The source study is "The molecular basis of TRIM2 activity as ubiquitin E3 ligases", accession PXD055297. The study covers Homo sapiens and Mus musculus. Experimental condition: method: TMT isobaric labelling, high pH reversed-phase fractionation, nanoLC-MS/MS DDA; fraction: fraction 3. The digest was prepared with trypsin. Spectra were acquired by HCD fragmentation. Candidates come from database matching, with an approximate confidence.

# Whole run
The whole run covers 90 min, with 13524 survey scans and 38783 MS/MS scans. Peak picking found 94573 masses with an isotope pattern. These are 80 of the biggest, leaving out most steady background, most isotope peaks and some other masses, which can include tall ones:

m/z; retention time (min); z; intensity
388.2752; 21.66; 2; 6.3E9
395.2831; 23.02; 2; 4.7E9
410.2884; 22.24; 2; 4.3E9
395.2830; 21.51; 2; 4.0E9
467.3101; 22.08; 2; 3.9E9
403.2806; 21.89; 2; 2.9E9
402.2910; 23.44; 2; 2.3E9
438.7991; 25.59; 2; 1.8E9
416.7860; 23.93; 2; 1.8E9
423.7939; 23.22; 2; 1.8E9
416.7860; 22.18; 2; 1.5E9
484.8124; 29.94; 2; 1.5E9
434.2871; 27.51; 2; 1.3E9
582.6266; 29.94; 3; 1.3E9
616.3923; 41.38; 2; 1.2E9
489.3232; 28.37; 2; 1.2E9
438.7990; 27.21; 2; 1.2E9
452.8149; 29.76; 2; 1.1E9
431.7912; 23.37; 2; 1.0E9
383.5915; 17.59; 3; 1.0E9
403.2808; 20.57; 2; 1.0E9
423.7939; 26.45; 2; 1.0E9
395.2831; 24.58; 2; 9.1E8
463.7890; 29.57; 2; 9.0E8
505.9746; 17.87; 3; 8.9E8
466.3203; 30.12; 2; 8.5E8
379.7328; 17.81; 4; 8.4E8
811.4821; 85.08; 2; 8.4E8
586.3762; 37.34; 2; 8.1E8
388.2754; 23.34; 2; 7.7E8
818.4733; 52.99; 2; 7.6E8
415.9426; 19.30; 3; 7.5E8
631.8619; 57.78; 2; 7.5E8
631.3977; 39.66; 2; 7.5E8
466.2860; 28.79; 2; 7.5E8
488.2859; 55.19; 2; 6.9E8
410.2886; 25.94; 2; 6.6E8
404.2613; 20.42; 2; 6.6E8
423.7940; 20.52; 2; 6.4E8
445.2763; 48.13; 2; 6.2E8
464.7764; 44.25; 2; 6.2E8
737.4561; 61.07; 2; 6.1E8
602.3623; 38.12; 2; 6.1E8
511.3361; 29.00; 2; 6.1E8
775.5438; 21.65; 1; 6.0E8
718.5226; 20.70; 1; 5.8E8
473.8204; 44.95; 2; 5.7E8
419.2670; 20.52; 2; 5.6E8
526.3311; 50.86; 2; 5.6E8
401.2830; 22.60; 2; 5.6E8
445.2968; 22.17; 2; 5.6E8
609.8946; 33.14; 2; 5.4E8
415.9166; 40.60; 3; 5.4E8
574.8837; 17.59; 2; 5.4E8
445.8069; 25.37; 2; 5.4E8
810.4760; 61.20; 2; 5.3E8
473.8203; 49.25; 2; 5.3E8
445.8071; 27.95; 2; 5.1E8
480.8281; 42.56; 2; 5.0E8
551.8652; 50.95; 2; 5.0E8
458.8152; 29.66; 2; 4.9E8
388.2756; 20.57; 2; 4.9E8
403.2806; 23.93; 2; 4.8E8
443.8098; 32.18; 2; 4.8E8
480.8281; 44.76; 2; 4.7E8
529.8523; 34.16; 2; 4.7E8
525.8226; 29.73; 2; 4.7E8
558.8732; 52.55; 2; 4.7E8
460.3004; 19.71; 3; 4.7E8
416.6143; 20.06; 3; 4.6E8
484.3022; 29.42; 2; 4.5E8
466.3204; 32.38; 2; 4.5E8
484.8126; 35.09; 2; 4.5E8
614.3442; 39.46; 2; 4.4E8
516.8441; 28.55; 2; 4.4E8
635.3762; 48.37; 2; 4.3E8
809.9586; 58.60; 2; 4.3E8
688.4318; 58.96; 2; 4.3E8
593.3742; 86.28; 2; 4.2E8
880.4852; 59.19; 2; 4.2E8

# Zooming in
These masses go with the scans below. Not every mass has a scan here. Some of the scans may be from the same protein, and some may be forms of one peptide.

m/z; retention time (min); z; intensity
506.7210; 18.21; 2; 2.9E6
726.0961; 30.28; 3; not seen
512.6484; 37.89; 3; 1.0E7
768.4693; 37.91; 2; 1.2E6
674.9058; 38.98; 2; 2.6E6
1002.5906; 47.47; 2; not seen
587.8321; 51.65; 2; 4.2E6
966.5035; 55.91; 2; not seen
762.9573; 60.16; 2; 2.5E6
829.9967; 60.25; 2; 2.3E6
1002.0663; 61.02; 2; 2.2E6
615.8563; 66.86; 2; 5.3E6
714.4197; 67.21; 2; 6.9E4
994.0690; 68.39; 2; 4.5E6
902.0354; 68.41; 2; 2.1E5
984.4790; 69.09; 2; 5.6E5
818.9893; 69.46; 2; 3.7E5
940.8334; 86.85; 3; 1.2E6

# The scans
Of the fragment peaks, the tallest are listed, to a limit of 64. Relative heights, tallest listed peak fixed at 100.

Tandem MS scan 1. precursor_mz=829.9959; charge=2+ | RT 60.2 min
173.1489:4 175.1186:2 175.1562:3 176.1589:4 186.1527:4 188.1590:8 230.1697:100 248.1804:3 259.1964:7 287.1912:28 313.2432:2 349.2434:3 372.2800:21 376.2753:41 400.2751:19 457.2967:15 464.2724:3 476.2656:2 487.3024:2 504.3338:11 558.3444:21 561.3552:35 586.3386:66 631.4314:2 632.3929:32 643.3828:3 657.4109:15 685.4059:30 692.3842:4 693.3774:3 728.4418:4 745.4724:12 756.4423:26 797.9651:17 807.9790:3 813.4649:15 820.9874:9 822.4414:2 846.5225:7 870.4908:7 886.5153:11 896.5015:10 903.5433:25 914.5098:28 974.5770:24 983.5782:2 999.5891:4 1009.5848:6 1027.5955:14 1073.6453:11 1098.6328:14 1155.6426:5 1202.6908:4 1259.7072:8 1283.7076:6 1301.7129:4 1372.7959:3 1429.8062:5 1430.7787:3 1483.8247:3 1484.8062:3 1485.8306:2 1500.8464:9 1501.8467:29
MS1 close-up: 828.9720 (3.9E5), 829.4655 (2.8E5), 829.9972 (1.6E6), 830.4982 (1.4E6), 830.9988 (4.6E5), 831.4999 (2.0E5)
Assigned peaks: 230.1697 = tag ion, 259.1964 = a1, 287.1912 = b1, 372.2800 = a2, 376.2753 = y1, 400.2751 = b2, 457.2967 = b3, 487.3024 = y2-NH3, 504.3338 = y2, 558.3444 = a4, 561.3552 = y3, 586.3386 = b4, 632.3929 = y4, 657.4109 = a5, 685.4059 = b5, 728.4418 = y5-NH3, 745.4724 = y5, 756.4423 = b6, 813.4649 = b7, 820.9874 = parent-H2O 2+, 846.5225 = y6, 886.5153 = y7-NH3, 896.5015 = b8-H2O, 903.5433 = y7, 914.5098 = b8, 974.5770 = y8, 1009.5848 = b9-H2O, 1027.5955 = b9, 1073.6453 = y9, 1098.6328 = b10, 1155.6426 = b11, 1202.6908 = y10, 1259.7072 = y11, 1283.7076 = b12, 1372.7959 = y12
Candidates:
#1 (tmt)-GLGEVAGTIAGQK(tmt): 99%
Protein: N(6)-adenosine-methyltransferase catalytic subunit METTL3 (Mettl3, Q8C3P7)

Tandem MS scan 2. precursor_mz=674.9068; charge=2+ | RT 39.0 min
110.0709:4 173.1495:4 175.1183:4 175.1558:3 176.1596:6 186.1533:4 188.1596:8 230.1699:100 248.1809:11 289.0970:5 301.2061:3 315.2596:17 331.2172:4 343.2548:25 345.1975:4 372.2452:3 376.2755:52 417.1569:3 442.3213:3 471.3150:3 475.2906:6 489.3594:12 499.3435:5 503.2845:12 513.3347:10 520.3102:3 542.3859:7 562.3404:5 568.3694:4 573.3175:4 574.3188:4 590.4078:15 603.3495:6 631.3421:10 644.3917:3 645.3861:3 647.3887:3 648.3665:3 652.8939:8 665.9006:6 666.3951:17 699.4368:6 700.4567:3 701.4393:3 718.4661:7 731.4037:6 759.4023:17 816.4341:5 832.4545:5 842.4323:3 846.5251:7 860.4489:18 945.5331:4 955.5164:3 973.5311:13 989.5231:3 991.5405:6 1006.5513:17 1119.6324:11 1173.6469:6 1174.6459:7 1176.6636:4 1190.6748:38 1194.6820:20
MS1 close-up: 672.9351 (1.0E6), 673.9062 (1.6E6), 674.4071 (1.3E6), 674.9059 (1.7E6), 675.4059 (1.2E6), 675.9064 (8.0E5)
Assigned peaks: 230.1699 = tag ion, 289.0970 = internal-C(cam)Q, 315.2596 = a1, 343.2548 = b1, 376.2755 = y1, 417.1569 = internal-C(cam)QQ, 475.2906 = a2, 489.3594 = y2, 503.2845 = b2, 590.4078 = y3, 603.3495 = a3, 631.3421 = b3, 665.9006 = parent-H2O 2+, 666.3951 = parent-NH3 2+, 700.4567 = y4-H2O, 701.4393 = y4-NH3, 718.4661 = y4, 731.4037 = a4, 759.4023 = b4, 832.4545 = a5, 842.4323 = b5-H2O, 846.5251 = y5, 860.4489 = b5, 945.5331 = a6, 955.5164 = b6-H2O, 973.5311 = b6, 989.5231 = y6-NH3, 1006.5513 = y6
Candidates:
#1 (tmt)-LC(cam)QQTIK(tmt): 99%
Protein: RCC1 and BTB domain-containing protein 2 (Rcbtb2, Q99LJ7)

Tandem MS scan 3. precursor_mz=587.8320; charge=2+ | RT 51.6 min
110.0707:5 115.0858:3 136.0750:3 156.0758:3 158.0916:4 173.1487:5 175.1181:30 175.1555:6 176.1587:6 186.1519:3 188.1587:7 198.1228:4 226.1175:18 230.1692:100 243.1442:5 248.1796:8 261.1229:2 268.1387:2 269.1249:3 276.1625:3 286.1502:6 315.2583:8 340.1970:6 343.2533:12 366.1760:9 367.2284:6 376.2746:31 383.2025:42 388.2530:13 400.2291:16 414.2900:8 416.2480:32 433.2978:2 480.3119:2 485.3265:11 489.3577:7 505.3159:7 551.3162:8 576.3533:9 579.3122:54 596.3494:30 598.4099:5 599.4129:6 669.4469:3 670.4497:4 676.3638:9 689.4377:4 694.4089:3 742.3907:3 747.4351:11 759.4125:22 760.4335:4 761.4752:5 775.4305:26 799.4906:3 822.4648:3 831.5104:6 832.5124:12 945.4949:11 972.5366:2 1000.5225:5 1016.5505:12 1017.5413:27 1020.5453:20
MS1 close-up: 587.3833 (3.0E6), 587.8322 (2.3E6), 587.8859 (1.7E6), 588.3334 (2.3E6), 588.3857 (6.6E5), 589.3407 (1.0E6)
Assigned peaks: 136.0750 = imm(Y), 158.0916 = y1-NH3, 175.1181 = y1, 230.1692 = tag ion, 286.1502 = y2-NH3, 383.2025 = y3-NH3, 388.2530 = a1, 400.2291 = y3, 416.2480 = b1, 551.3162 = a2, 579.3122 = b2, 596.3494 = y5, 676.3638 = b3, 742.3907 = y6-NH3, 747.4351 = a4, 759.4125 = y6, 775.4305 = b4
Candidates:
#1 (tmt)-WYPVPQR: 98%
Protein: Polypeptide N-acetylgalactosaminyltransferase 1 (Galnt1, O08912) (or a close relative)

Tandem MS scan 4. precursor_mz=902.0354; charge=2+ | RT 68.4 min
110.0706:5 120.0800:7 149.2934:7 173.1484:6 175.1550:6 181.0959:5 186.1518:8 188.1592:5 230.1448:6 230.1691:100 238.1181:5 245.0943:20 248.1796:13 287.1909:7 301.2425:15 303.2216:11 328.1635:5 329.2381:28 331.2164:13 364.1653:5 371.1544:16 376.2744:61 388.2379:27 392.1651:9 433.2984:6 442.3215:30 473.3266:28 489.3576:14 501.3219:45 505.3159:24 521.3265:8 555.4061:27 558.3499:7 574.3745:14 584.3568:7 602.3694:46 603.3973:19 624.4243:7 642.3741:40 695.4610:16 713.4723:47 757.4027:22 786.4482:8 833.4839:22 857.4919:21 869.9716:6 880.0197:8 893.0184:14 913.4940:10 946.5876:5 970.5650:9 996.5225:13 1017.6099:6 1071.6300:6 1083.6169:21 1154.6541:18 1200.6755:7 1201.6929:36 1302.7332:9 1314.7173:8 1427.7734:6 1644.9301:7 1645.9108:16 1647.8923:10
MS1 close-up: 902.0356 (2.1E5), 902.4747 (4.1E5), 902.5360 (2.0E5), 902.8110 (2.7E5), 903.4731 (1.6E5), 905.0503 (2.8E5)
Assigned peaks: 230.1691 = tag ion, 303.2216 = a1, 331.2164 = b1, 376.2744 = y1, 388.2379 = b2, 473.3266 = a3, 489.3576 = y2, 501.3219 = b3, 574.3745 = a4, 584.3568 = b4-H2O, 602.3694 = b4, 603.3973 = y3, 786.4482 = b6, 833.4839 = y5, 857.4919 = b7, 893.0184 = parent-H2O 2+, 946.5876 = y6, 970.5650 = b8, 1017.6099 = y7, 1071.6300 = b9, 1200.6755 = b10, 1201.6929 = y9, 1302.7332 = y10, 1314.7173 = b11, 1427.7734 = b12
Candidates:
#1 (tmt)-TGLTPSAITENLK(tmt): 99%
Protein: ATPase PAAT (Paat, Q9D2Q3)

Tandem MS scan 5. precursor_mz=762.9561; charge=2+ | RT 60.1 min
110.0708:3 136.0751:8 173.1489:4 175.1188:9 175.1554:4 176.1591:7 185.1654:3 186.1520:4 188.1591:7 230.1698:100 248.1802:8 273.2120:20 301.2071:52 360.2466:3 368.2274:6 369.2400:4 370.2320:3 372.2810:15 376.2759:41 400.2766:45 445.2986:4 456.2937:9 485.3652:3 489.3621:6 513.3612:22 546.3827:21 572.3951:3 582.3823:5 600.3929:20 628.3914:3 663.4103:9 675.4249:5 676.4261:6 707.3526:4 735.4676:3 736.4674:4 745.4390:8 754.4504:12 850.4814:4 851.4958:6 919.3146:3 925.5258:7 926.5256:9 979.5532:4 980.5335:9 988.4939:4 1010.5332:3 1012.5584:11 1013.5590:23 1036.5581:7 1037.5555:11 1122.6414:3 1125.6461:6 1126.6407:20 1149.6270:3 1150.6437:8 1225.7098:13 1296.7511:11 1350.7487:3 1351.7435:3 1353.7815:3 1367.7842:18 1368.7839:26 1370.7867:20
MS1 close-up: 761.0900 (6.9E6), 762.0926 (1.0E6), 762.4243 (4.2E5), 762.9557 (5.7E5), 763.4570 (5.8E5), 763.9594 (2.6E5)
Assigned peaks: 136.0751 = imm(Y), 230.1698 = tag ion, 273.2120 = a1, 301.2071 = b1, 372.2810 = a2, 376.2759 = y1, 400.2766 = b2, 485.3652 = a3, 489.3621 = y2, 513.3612 = b3, 546.3827 = y3, 572.3951 = a4, 582.3823 = b4-H2O, 600.3929 = b4, 675.4249 = y4, 745.4390 = b5-H2O, 754.4504 = parent-NH3 2+, 850.4814 = b6, 925.5258 = y6, 1012.5584 = y7, 1036.5581 = b8, 1125.6461 = y8, 1149.6270 = b9
Candidates:
#1 (tmt)-AVLSYSEGLK(tmt): 99%
Protein: Tetratricopeptide repeat protein 4 (Ttc4, Q8R3H9)

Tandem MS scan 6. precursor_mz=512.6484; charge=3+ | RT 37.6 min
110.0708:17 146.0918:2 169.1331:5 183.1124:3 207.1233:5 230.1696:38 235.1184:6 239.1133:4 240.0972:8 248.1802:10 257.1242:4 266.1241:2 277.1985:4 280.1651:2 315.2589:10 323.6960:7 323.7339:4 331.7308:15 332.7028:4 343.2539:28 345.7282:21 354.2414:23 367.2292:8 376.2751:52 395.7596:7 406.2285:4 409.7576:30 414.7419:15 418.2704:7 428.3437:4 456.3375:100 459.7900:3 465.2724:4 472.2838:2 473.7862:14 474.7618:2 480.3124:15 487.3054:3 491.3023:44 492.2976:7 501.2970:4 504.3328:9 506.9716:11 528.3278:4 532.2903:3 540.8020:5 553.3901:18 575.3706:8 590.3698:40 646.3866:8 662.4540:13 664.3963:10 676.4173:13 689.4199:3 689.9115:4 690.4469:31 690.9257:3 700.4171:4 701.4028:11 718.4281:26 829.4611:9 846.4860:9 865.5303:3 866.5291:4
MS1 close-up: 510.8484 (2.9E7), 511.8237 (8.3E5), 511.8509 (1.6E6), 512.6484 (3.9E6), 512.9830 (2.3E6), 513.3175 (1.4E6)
Assigned peaks: 110.0708 = imm(H), 207.1233 = internal-PH-CO, 230.1696 = tag ion, 235.1184 = internal-PH, 257.1242 = internal-QQ, 266.1241 = internal-HQ, 315.2589 = a1, 343.2539 = b1, 345.7282 = b4 2+, 376.2751 = y1, 409.7576 = b5 2+, 414.7419 = y5-H2O 2+, 428.3437 = a2, 456.3375 = b2, 465.2724 = b6-NH3 2+, 473.7862 = b6 2+, 491.3023 = y2, 506.9716 = parent-NH3 3+, 532.2903 = y7-NH3 2+, 540.8020 = y7 2+, 553.3901 = b3, 590.3698 = y3, 662.4540 = a4, 690.4469 = b4, 700.4171 = y4-H2O, 701.4028 = y4-NH3, 718.4281 = y4, 829.4611 = y5-NH3, 846.4860 = y5
Candidates:
#1 (tmt)-ILPHQQVDK(tmt): 99%
Protein: Malignant T-cell-amplified sequence 1 (Mcts1, Q9DB27) (or a close relative)

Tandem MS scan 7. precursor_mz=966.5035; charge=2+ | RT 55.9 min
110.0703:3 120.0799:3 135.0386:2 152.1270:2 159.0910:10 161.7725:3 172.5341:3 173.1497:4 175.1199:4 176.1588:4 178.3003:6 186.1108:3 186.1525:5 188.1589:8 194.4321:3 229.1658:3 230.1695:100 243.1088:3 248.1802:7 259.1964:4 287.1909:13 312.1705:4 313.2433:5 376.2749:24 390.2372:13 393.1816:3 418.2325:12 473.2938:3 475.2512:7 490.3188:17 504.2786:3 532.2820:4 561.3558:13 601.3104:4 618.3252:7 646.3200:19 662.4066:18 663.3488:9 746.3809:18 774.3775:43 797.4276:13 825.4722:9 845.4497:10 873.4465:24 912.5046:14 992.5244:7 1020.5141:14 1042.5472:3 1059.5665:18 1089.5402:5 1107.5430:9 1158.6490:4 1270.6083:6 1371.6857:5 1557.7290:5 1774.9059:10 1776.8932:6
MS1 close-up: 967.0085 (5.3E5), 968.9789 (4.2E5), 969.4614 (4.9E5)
Assigned peaks: 120.0799 = imm(F), 230.1695 = tag ion, 243.1088 = internal-NQ, 259.1964 = a1, 287.1909 = b1, 376.2749 = y1, 390.2372 = a2, 418.2325 = b2, 473.2938 = y2-NH3, 475.2512 = b3, 490.3188 = y2, 504.2786 = a4, 532.2820 = b4, 561.3558 = y3, 618.3252 = a5, 646.3200 = b5, 662.4066 = y4, 746.3809 = a6, 774.3775 = b6, 825.4722 = y5, 845.4497 = a7, 873.4465 = b7, 912.5046 = y6, 992.5244 = a8, 1020.5141 = b8, 1042.5472 = y7-NH3, 1059.5665 = y7, 1089.5402 = b9-H2O, 1107.5430 = b9, 1158.6490 = y8, 1270.6083 = b10
Candidates:
#1 (tmt)-GMGGNQVFSYTANK(tmt): 99%
Protein: Polypeptide N-acetylgalactosaminyltransferase 1 (Galnt1, O08912)

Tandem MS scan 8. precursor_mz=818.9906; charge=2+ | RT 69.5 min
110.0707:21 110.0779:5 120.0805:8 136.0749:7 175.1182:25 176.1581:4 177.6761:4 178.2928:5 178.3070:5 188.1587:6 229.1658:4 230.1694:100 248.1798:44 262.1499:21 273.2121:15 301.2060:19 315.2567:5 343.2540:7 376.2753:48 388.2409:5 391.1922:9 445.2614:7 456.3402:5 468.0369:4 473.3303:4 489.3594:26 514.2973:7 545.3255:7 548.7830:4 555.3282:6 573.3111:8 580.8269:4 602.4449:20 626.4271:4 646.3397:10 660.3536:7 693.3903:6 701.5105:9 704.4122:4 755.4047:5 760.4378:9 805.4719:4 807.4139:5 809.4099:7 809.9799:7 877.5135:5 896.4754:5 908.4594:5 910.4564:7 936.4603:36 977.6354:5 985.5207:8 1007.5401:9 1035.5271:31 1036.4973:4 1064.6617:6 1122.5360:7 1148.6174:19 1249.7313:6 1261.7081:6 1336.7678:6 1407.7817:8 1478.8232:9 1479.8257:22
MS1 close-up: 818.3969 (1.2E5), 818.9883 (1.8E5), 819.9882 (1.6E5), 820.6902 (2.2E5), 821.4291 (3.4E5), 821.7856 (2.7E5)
Assigned peaks: 120.0805 = imm(F), 230.1694 = tag ion, 273.2121 = a1, 301.2060 = b1, 376.2753 = y1, 388.2409 = b2, 445.2614 = b3, 489.3594 = y2, 545.3255 = a4, 573.3111 = b4, 602.4449 = y3, 660.3536 = b5, 701.5105 = y4, 807.4139 = b6, 809.9799 = parent-H2O 2+, 936.4603 = b7, 977.6354 = y6, 1007.5401 = a8, 1035.5271 = b8, 1064.6617 = y7, 1148.6174 = b9, 1249.7313 = y9, 1261.7081 = b10, 1336.7678 = y10
Candidates:
#1 (tmt)-ASGQSFEVILK(tmt): 99%
Protein: Stathmin-3 (Stmn3, O70166)

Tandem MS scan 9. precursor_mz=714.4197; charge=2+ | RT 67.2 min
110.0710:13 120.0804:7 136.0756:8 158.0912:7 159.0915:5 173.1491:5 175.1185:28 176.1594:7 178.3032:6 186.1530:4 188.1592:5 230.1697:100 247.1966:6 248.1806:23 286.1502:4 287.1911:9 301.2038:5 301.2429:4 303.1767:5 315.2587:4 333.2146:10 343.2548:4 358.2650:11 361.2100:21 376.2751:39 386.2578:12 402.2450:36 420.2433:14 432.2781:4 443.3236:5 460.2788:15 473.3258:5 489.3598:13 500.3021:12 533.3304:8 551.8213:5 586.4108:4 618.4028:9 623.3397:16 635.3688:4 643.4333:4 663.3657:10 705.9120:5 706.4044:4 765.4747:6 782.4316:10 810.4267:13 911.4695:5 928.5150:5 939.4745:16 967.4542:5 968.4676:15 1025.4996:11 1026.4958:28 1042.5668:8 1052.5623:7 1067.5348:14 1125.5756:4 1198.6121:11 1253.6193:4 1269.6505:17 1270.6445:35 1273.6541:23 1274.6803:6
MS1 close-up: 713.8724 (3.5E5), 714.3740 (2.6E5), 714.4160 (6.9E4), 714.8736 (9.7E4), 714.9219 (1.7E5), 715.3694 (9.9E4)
Assigned peaks: 120.0804 = imm(F), 136.0756 = imm(Y), 230.1697 = tag ion, 287.1911 = b1, 358.2650 = a2, 376.2751 = y1, 386.2578 = b2, 489.3598 = y2, 500.3021 = b3, 618.4028 = y3, 635.3688 = a4, 663.3657 = b4, 705.9120 = parent-NH3 2+, 765.4747 = y4, 810.4267 = b5, 939.4745 = b6, 1042.5668 = y6, 1052.5623 = b7
Candidates:
#1 (tmt)-GVNYFEIK(tmt): 99%
Protein: Radixin (Rdx, P26043)

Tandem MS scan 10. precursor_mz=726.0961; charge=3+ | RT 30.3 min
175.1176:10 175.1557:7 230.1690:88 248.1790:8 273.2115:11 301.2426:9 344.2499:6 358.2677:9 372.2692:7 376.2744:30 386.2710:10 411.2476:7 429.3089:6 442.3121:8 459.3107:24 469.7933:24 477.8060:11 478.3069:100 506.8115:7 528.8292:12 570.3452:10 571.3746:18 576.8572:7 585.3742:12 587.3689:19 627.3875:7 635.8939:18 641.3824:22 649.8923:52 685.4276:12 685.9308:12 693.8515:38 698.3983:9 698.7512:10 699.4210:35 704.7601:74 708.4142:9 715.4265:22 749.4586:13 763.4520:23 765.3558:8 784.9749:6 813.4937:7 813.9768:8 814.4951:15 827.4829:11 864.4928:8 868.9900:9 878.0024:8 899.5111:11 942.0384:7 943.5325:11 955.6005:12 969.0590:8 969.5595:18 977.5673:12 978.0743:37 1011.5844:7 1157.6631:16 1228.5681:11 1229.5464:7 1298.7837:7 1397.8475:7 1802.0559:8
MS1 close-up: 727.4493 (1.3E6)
Assigned peaks: 230.1690 = tag ion, 372.2692 = b2 2+, 376.2744 = y1, 386.2710 = b1, 459.3107 = y2-CH4SO, 469.7933 = b4-NH3 2+, 478.3069 = b4 2+, 528.8292 = b5 2+, 570.3452 = internal-K(tmt)PD, 576.8572 = b6-NH3 2+, 585.3742 = b6 2+, 587.3689 = y3-CH4SO, 641.3824 = b7-NH3 2+, 649.8923 = b7 2+, 699.4210 = b8 2+, 704.7601 = parent-CH4SO 3+, 715.4265 = y4-CH4SO, 763.4520 = b9 2+, 814.4951 = y5-CH4SO, 827.4829 = b10 2+, 943.5325 = y6-CH4SO, 955.6005 = b4, 1157.6631 = y8-CH4SO, 1298.7837 = b7, 1397.8475 = b8
Candidates:
#1 (tmt)-RK(tmt)PDTIEVQQM(ox)K(tmt): 99%
Protein: Radixin (Rdx, P26043) (or a close relative)

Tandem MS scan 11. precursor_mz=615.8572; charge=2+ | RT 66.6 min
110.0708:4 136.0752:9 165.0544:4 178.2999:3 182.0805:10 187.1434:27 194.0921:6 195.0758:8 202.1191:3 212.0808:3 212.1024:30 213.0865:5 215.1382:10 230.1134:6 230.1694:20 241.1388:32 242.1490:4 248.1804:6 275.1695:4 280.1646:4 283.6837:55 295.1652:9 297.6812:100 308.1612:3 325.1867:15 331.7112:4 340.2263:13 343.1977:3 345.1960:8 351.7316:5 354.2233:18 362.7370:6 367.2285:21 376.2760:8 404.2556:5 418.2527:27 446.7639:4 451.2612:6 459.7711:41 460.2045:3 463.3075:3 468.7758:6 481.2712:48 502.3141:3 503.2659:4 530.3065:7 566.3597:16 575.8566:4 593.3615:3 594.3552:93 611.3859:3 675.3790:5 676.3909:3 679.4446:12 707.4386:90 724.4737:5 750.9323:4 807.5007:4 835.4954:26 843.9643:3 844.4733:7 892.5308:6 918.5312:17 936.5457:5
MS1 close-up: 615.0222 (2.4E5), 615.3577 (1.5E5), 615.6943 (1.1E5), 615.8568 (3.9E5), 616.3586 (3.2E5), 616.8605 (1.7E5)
Assigned peaks: 110.0708 = imm(H), 136.0752 = imm(Y), 182.0805 = y1, 187.1434 = internal-TL-CO, 202.1191 = internal-QT-CO, 212.1024 = internal-QT-H2O, 215.1382 = internal-TL, 230.1134 = internal-QT, 230.1694 = tag ion, 242.1490 = internal-LQ, 295.1652 = y2, 325.1867 = internal-LQT-H2O, 343.1977 = internal-LQT, 354.2233 = b4 2+, 367.2285 = b1, 418.2527 = b5 2+, 459.7711 = b6-H2O 2+, 468.7758 = b6 2+, 481.2712 = b2, 566.3597 = a3, 594.3552 = b3, 679.4446 = a4, 707.4386 = b4, 807.5007 = a5, 835.4954 = b5, 918.5312 = b6-H2O, 936.5457 = b6
Candidates:
#1 (tmt)-HNLLQTLY: 99%
Protein: Ran GTPase-activating protein 1 (Rangap1, P46061)

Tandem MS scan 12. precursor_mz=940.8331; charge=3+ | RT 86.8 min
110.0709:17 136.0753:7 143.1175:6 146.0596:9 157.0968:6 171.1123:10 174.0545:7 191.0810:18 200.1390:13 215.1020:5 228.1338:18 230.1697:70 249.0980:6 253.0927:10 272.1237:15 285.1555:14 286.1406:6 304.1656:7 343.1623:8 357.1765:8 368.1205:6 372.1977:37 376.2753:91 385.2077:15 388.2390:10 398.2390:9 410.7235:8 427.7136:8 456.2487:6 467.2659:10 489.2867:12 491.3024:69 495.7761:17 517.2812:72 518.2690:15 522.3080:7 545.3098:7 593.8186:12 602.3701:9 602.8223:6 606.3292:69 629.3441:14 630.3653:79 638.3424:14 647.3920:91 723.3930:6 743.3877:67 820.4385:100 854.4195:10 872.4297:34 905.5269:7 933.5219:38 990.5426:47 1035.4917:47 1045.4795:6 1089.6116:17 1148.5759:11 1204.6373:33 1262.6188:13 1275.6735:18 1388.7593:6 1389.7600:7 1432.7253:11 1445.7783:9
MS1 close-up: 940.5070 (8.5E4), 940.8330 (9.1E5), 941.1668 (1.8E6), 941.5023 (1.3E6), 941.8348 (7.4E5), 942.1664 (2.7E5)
Assigned peaks: 110.0709 = imm(H), 136.0753 = imm(Y), 143.1175 = internal-LG-CO, 157.0968 = internal-GV, 171.1123 = internal-LG, 200.1390 = internal-LN-CO, 215.1020 = internal-VD, 228.1338 = internal-LN, 230.1697 = tag ion, 253.0927 = internal-HD, 272.1237 = internal-GVD, 285.1555 = internal-GLN, 286.1406 = internal-VDA, 304.1656 = internal-LW(kyn), 343.1623 = internal-GVDA, 357.1765 = internal-DALG, 368.1205 = internal-HDD, 372.1977 = y4 2+, 376.2753 = y1, 385.2077 = internal-LGVD, 388.2390 = b2, 398.2390 = internal-LGLN, 427.7136 = y5-H2O 2+, 489.2867 = a3, 491.3024 = y2, 517.2812 = b3, 602.3701 = a4, 606.3292 = y3, 630.3653 = b4, 743.3877 = y4, 820.4385 = b5, 854.4195 = y5-H2O, 872.4297 = y5, 905.5269 = a6, 933.5219 = b6, 990.5426 = b7, 1035.4917 = y6, 1089.6116 = b8, 1148.5759 = y7, 1204.6373 = b9, 1262.6188 = y8, 1275.6735 = b10, 1388.7593 = b11, 1389.7600 = b11 M+1, 1432.7253 = y10, 1445.7783 = b12
Candidates:
#1 (tmt)-GTELW(kyn)LGVDALGLNIYEHDDK(tmt): 90%
Protein: Radixin (Rdx, P26043)

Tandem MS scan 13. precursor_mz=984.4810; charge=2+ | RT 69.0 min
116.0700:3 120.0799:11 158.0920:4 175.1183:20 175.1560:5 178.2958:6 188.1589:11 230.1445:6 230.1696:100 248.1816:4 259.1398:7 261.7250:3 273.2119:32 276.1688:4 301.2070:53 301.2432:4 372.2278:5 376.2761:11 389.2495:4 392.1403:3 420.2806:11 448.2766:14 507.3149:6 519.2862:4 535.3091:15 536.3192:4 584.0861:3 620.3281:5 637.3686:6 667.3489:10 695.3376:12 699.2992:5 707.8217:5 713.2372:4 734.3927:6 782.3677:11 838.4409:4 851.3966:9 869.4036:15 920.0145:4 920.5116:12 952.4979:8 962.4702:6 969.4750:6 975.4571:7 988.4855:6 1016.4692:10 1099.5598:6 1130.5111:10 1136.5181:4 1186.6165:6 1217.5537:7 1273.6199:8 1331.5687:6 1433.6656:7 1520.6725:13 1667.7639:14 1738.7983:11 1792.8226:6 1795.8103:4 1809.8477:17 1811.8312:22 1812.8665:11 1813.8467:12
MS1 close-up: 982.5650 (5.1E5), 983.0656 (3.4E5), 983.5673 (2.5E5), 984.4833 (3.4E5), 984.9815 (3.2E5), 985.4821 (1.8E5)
Assigned peaks: 120.0799 = imm(F), 158.0920 = y1-NH3, 175.1183 = y1, 230.1696 = tag ion, 259.1398 = y2-NH3, 273.2119 = a1, 276.1688 = y2, 301.2070 = b1, 372.2278 = y3-NH3, 389.2495 = y3, 420.2806 = a2, 448.2766 = b2, 507.3149 = a3, 519.2862 = y4-NH3, 535.3091 = b3, 536.3192 = y4, 620.3281 = y5-NH3, 637.3686 = y5, 667.3489 = a4, 695.3376 = b4, 734.3927 = y6-NH3, 782.3677 = b5, 838.4409 = y7, 851.3966 = b6-H2O, 869.4036 = b6, 952.4979 = y8, 975.4571 = parent-H2O 2+, 1016.4692 = b7, 1099.5598 = y9, 1130.5111 = b8, 1217.5537 = b9, 1273.6199 = y11, 1331.5687 = b10, 1433.6656 = y12, 1520.6725 = y13, 1667.7639 = y14
Candidates:
#1 (tmt)-AFSC(cam)SSFNSNTFLTR: 99%
Protein: Ran GTPase-activating protein 1 (Rangap1, P46061)

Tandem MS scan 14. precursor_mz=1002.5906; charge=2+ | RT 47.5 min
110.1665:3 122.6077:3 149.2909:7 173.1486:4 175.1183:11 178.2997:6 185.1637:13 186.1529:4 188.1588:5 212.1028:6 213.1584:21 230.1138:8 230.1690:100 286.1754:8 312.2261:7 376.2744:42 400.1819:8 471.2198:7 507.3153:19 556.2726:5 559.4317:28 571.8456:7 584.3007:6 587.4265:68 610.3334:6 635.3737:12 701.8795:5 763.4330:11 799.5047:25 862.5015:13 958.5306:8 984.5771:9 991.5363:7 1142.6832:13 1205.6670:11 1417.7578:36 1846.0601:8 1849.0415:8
Assigned peaks: 230.1690 = tag ion, 376.2744 = y1, 507.3153 = y2, 559.4317 = a1, 571.8456 = b6 2+, 587.4265 = b1, 635.3737 = y3, 763.4330 = y4, 799.5047 = b3, 862.5015 = y5, 991.5363 = y6, 1142.6832 = b6, 1205.6670 = y8, 1417.7578 = y10
Candidates:
#1 (tmt)-K(tmt)PDTIEVQQMK(tmt): 99%
Protein: Radixin (Rdx, P26043) (or a close relative)

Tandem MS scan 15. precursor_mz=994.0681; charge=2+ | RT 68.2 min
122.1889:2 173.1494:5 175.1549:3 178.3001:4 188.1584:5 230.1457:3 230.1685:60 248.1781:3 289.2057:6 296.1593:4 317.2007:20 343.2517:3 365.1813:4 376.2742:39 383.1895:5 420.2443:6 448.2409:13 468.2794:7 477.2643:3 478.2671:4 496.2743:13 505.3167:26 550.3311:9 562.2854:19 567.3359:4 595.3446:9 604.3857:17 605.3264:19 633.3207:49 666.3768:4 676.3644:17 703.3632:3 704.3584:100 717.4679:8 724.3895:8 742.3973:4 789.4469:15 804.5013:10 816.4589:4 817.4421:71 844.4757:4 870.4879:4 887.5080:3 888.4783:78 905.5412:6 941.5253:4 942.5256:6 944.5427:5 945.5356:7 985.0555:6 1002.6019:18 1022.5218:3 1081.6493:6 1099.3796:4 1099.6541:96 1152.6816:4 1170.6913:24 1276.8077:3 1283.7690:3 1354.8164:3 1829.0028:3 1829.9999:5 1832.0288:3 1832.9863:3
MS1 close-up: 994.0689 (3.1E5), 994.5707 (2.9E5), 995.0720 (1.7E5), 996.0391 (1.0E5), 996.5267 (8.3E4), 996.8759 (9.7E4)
Assigned peaks: 230.1685 = tag ion, 289.2057 = a1, 296.1593 = internal-PPT, 317.2007 = b1, 376.2742 = y1, 383.1895 = internal-PPTS, 420.2443 = a2, 448.2409 = b2, 477.2643 = a3, 496.2743 = internal-PPTSL, 505.3167 = y2, 550.3311 = y8 2+, 562.2854 = b4, 595.3446 = internal-PPTSLV, 604.3857 = y3, 605.3264 = a5, 633.3207 = b5, 676.3644 = a6, 704.3584 = b6, 717.4679 = y4, 789.4469 = a7, 804.5013 = y5, 817.4421 = b7, 888.4783 = b8, 905.5412 = y6, 985.0555 = parent-H2O 2+, 1002.6019 = y7, 1081.6493 = y8-H2O, 1099.6541 = y8, 1152.6816 = y9-H2O, 1170.6913 = y9, 1283.7690 = y10, 1354.8164 = y11
Candidates:
#1 (tmt)-SMGGAAIAPPTSLVEK(tmt): 99%
Protein: Splicing factor 45 (Rbm17, Q8JZX4)

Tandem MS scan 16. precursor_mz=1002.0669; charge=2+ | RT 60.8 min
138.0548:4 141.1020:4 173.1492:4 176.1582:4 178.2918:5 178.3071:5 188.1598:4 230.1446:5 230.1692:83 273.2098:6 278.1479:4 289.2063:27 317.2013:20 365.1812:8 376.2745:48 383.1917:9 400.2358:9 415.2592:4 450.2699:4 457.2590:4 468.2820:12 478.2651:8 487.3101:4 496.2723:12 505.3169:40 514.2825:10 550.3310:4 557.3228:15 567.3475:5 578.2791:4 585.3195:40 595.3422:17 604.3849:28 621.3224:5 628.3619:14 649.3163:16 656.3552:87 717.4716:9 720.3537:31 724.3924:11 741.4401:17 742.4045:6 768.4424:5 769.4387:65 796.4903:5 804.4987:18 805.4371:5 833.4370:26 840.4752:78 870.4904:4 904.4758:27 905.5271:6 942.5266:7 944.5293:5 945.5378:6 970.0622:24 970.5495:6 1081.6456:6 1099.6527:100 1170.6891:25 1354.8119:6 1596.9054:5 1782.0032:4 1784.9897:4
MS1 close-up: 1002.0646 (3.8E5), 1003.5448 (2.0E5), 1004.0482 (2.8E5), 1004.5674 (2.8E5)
Against scan 15, this peptide measures about 16.00 Da heavier. Shared peaks include that scan's y2, y3, y4, y5, y8, y8 2+, y9 and y11. Moved by the same mass: scan 15's b4 to 578.2791, b5 to 649.3163, b6 to 720.3537, b7 to 833.4370, b8 to 904.4758.
Assigned peaks: 230.1692 = tag ion, 289.2063 = a1, 317.2013 = b1, 376.2745 = y1, 383.1917 = internal-PPTS, 400.2358 = b2-CH4SO, 457.2590 = b3-CH4SO, 487.3101 = y2-H2O, 496.2723 = internal-PPTSL, 505.3169 = y2, 514.2825 = b4-CH4SO, 550.3310 = y8 2+, 578.2791 = b4, 585.3195 = b5-CH4SO, 595.3422 = internal-PPTSLV, 604.3849 = y3, 621.3224 = a5, 649.3163 = b5, 656.3552 = b6-CH4SO, 717.4716 = y4, 720.3537 = b6, 769.4387 = b7-CH4SO, 804.4987 = y5, 805.4371 = a7, 833.4370 = b7, 840.4752 = b8-CH4SO, 904.4758 = b8, 970.0622 = parent-CH4SO 2+, 1081.6456 = y8-H2O, 1099.6527 = y8, 1170.6891 = y9, 1354.8119 = y11
Candidates:
#1 (tmt)-SM(ox)GGAAIAPPTSLVEK(tmt): 99%
Protein: Splicing factor 45 (Rbm17, Q8JZX4)

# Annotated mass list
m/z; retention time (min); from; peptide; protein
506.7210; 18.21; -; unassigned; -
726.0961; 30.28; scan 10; (tmt)-RK(tmt)PDTIEVQQM(ox)K(tmt); Rdx (or a close relative)
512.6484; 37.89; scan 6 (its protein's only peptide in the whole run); (tmt)-ILPHQQVDK(tmt); Mcts1 (or a close relative) (rests on one peptide)
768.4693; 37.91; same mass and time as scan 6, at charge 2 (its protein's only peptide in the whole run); (tmt)-ILPHQQVDK(tmt); Mcts1 (or a close relative) (rests on one peptide)
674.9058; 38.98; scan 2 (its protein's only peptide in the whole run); (tmt)-LC(cam)QQTIK(tmt); Rcbtb2 (rests on one peptide)
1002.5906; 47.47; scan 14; (tmt)-K(tmt)PDTIEVQQMK(tmt); Rdx (or a close relative)
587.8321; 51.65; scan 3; (tmt)-WYPVPQR; Galnt1 (or a close relative)
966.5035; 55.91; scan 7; (tmt)-GMGGNQVFSYTANK(tmt); Galnt1
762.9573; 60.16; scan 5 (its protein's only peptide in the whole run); (tmt)-AVLSYSEGLK(tmt); Ttc4 (rests on one peptide)
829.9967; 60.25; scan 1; (tmt)-GLGEVAGTIAGQK(tmt); Mettl3
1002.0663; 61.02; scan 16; (tmt)-SM(ox)GGAAIAPPTSLVEK(tmt); Rbm17
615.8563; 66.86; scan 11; (tmt)-HNLLQTLY; Rangap1
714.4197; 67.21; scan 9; (tmt)-GVNYFEIK(tmt); Rdx
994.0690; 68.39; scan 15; (tmt)-SMGGAAIAPPTSLVEK(tmt); Rbm17
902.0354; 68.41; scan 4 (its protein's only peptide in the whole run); (tmt)-TGLTPSAITENLK(tmt); Paat (rests on one peptide)
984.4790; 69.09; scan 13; (tmt)-AFSC(cam)SSFNSNTFLTR; Rangap1
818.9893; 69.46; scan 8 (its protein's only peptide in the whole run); (tmt)-ASGQSFEVILK(tmt); Stmn3 (rests on one peptide)
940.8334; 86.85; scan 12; (tmt)-GTELW(kyn)LGVDALGLNIYEHDDK(tmt); Rdx

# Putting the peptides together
- Scans 3 and 7: 2 peptides of Polypeptide N-acetylgalactosaminyltransferase 1 (Galnt1, O08912). These scans cover residues 267-273 and 461-474 of its 559 residues. 1 of the peptides could also come from a close relative.
- Scans 9, 10, 12 and 14: 4 peptides of Radixin (Rdx, P26043). These scans cover residues 202-209, 213-233 and 295-306 of its 583 residues. 2 of the peptides could also come from a close relative.
- Scans 11 and 13: 2 peptides of Ran GTPase-activating protein 1 (Rangap1, P46061). These scans cover residues 503-517 and 580-587 of its 589 residues.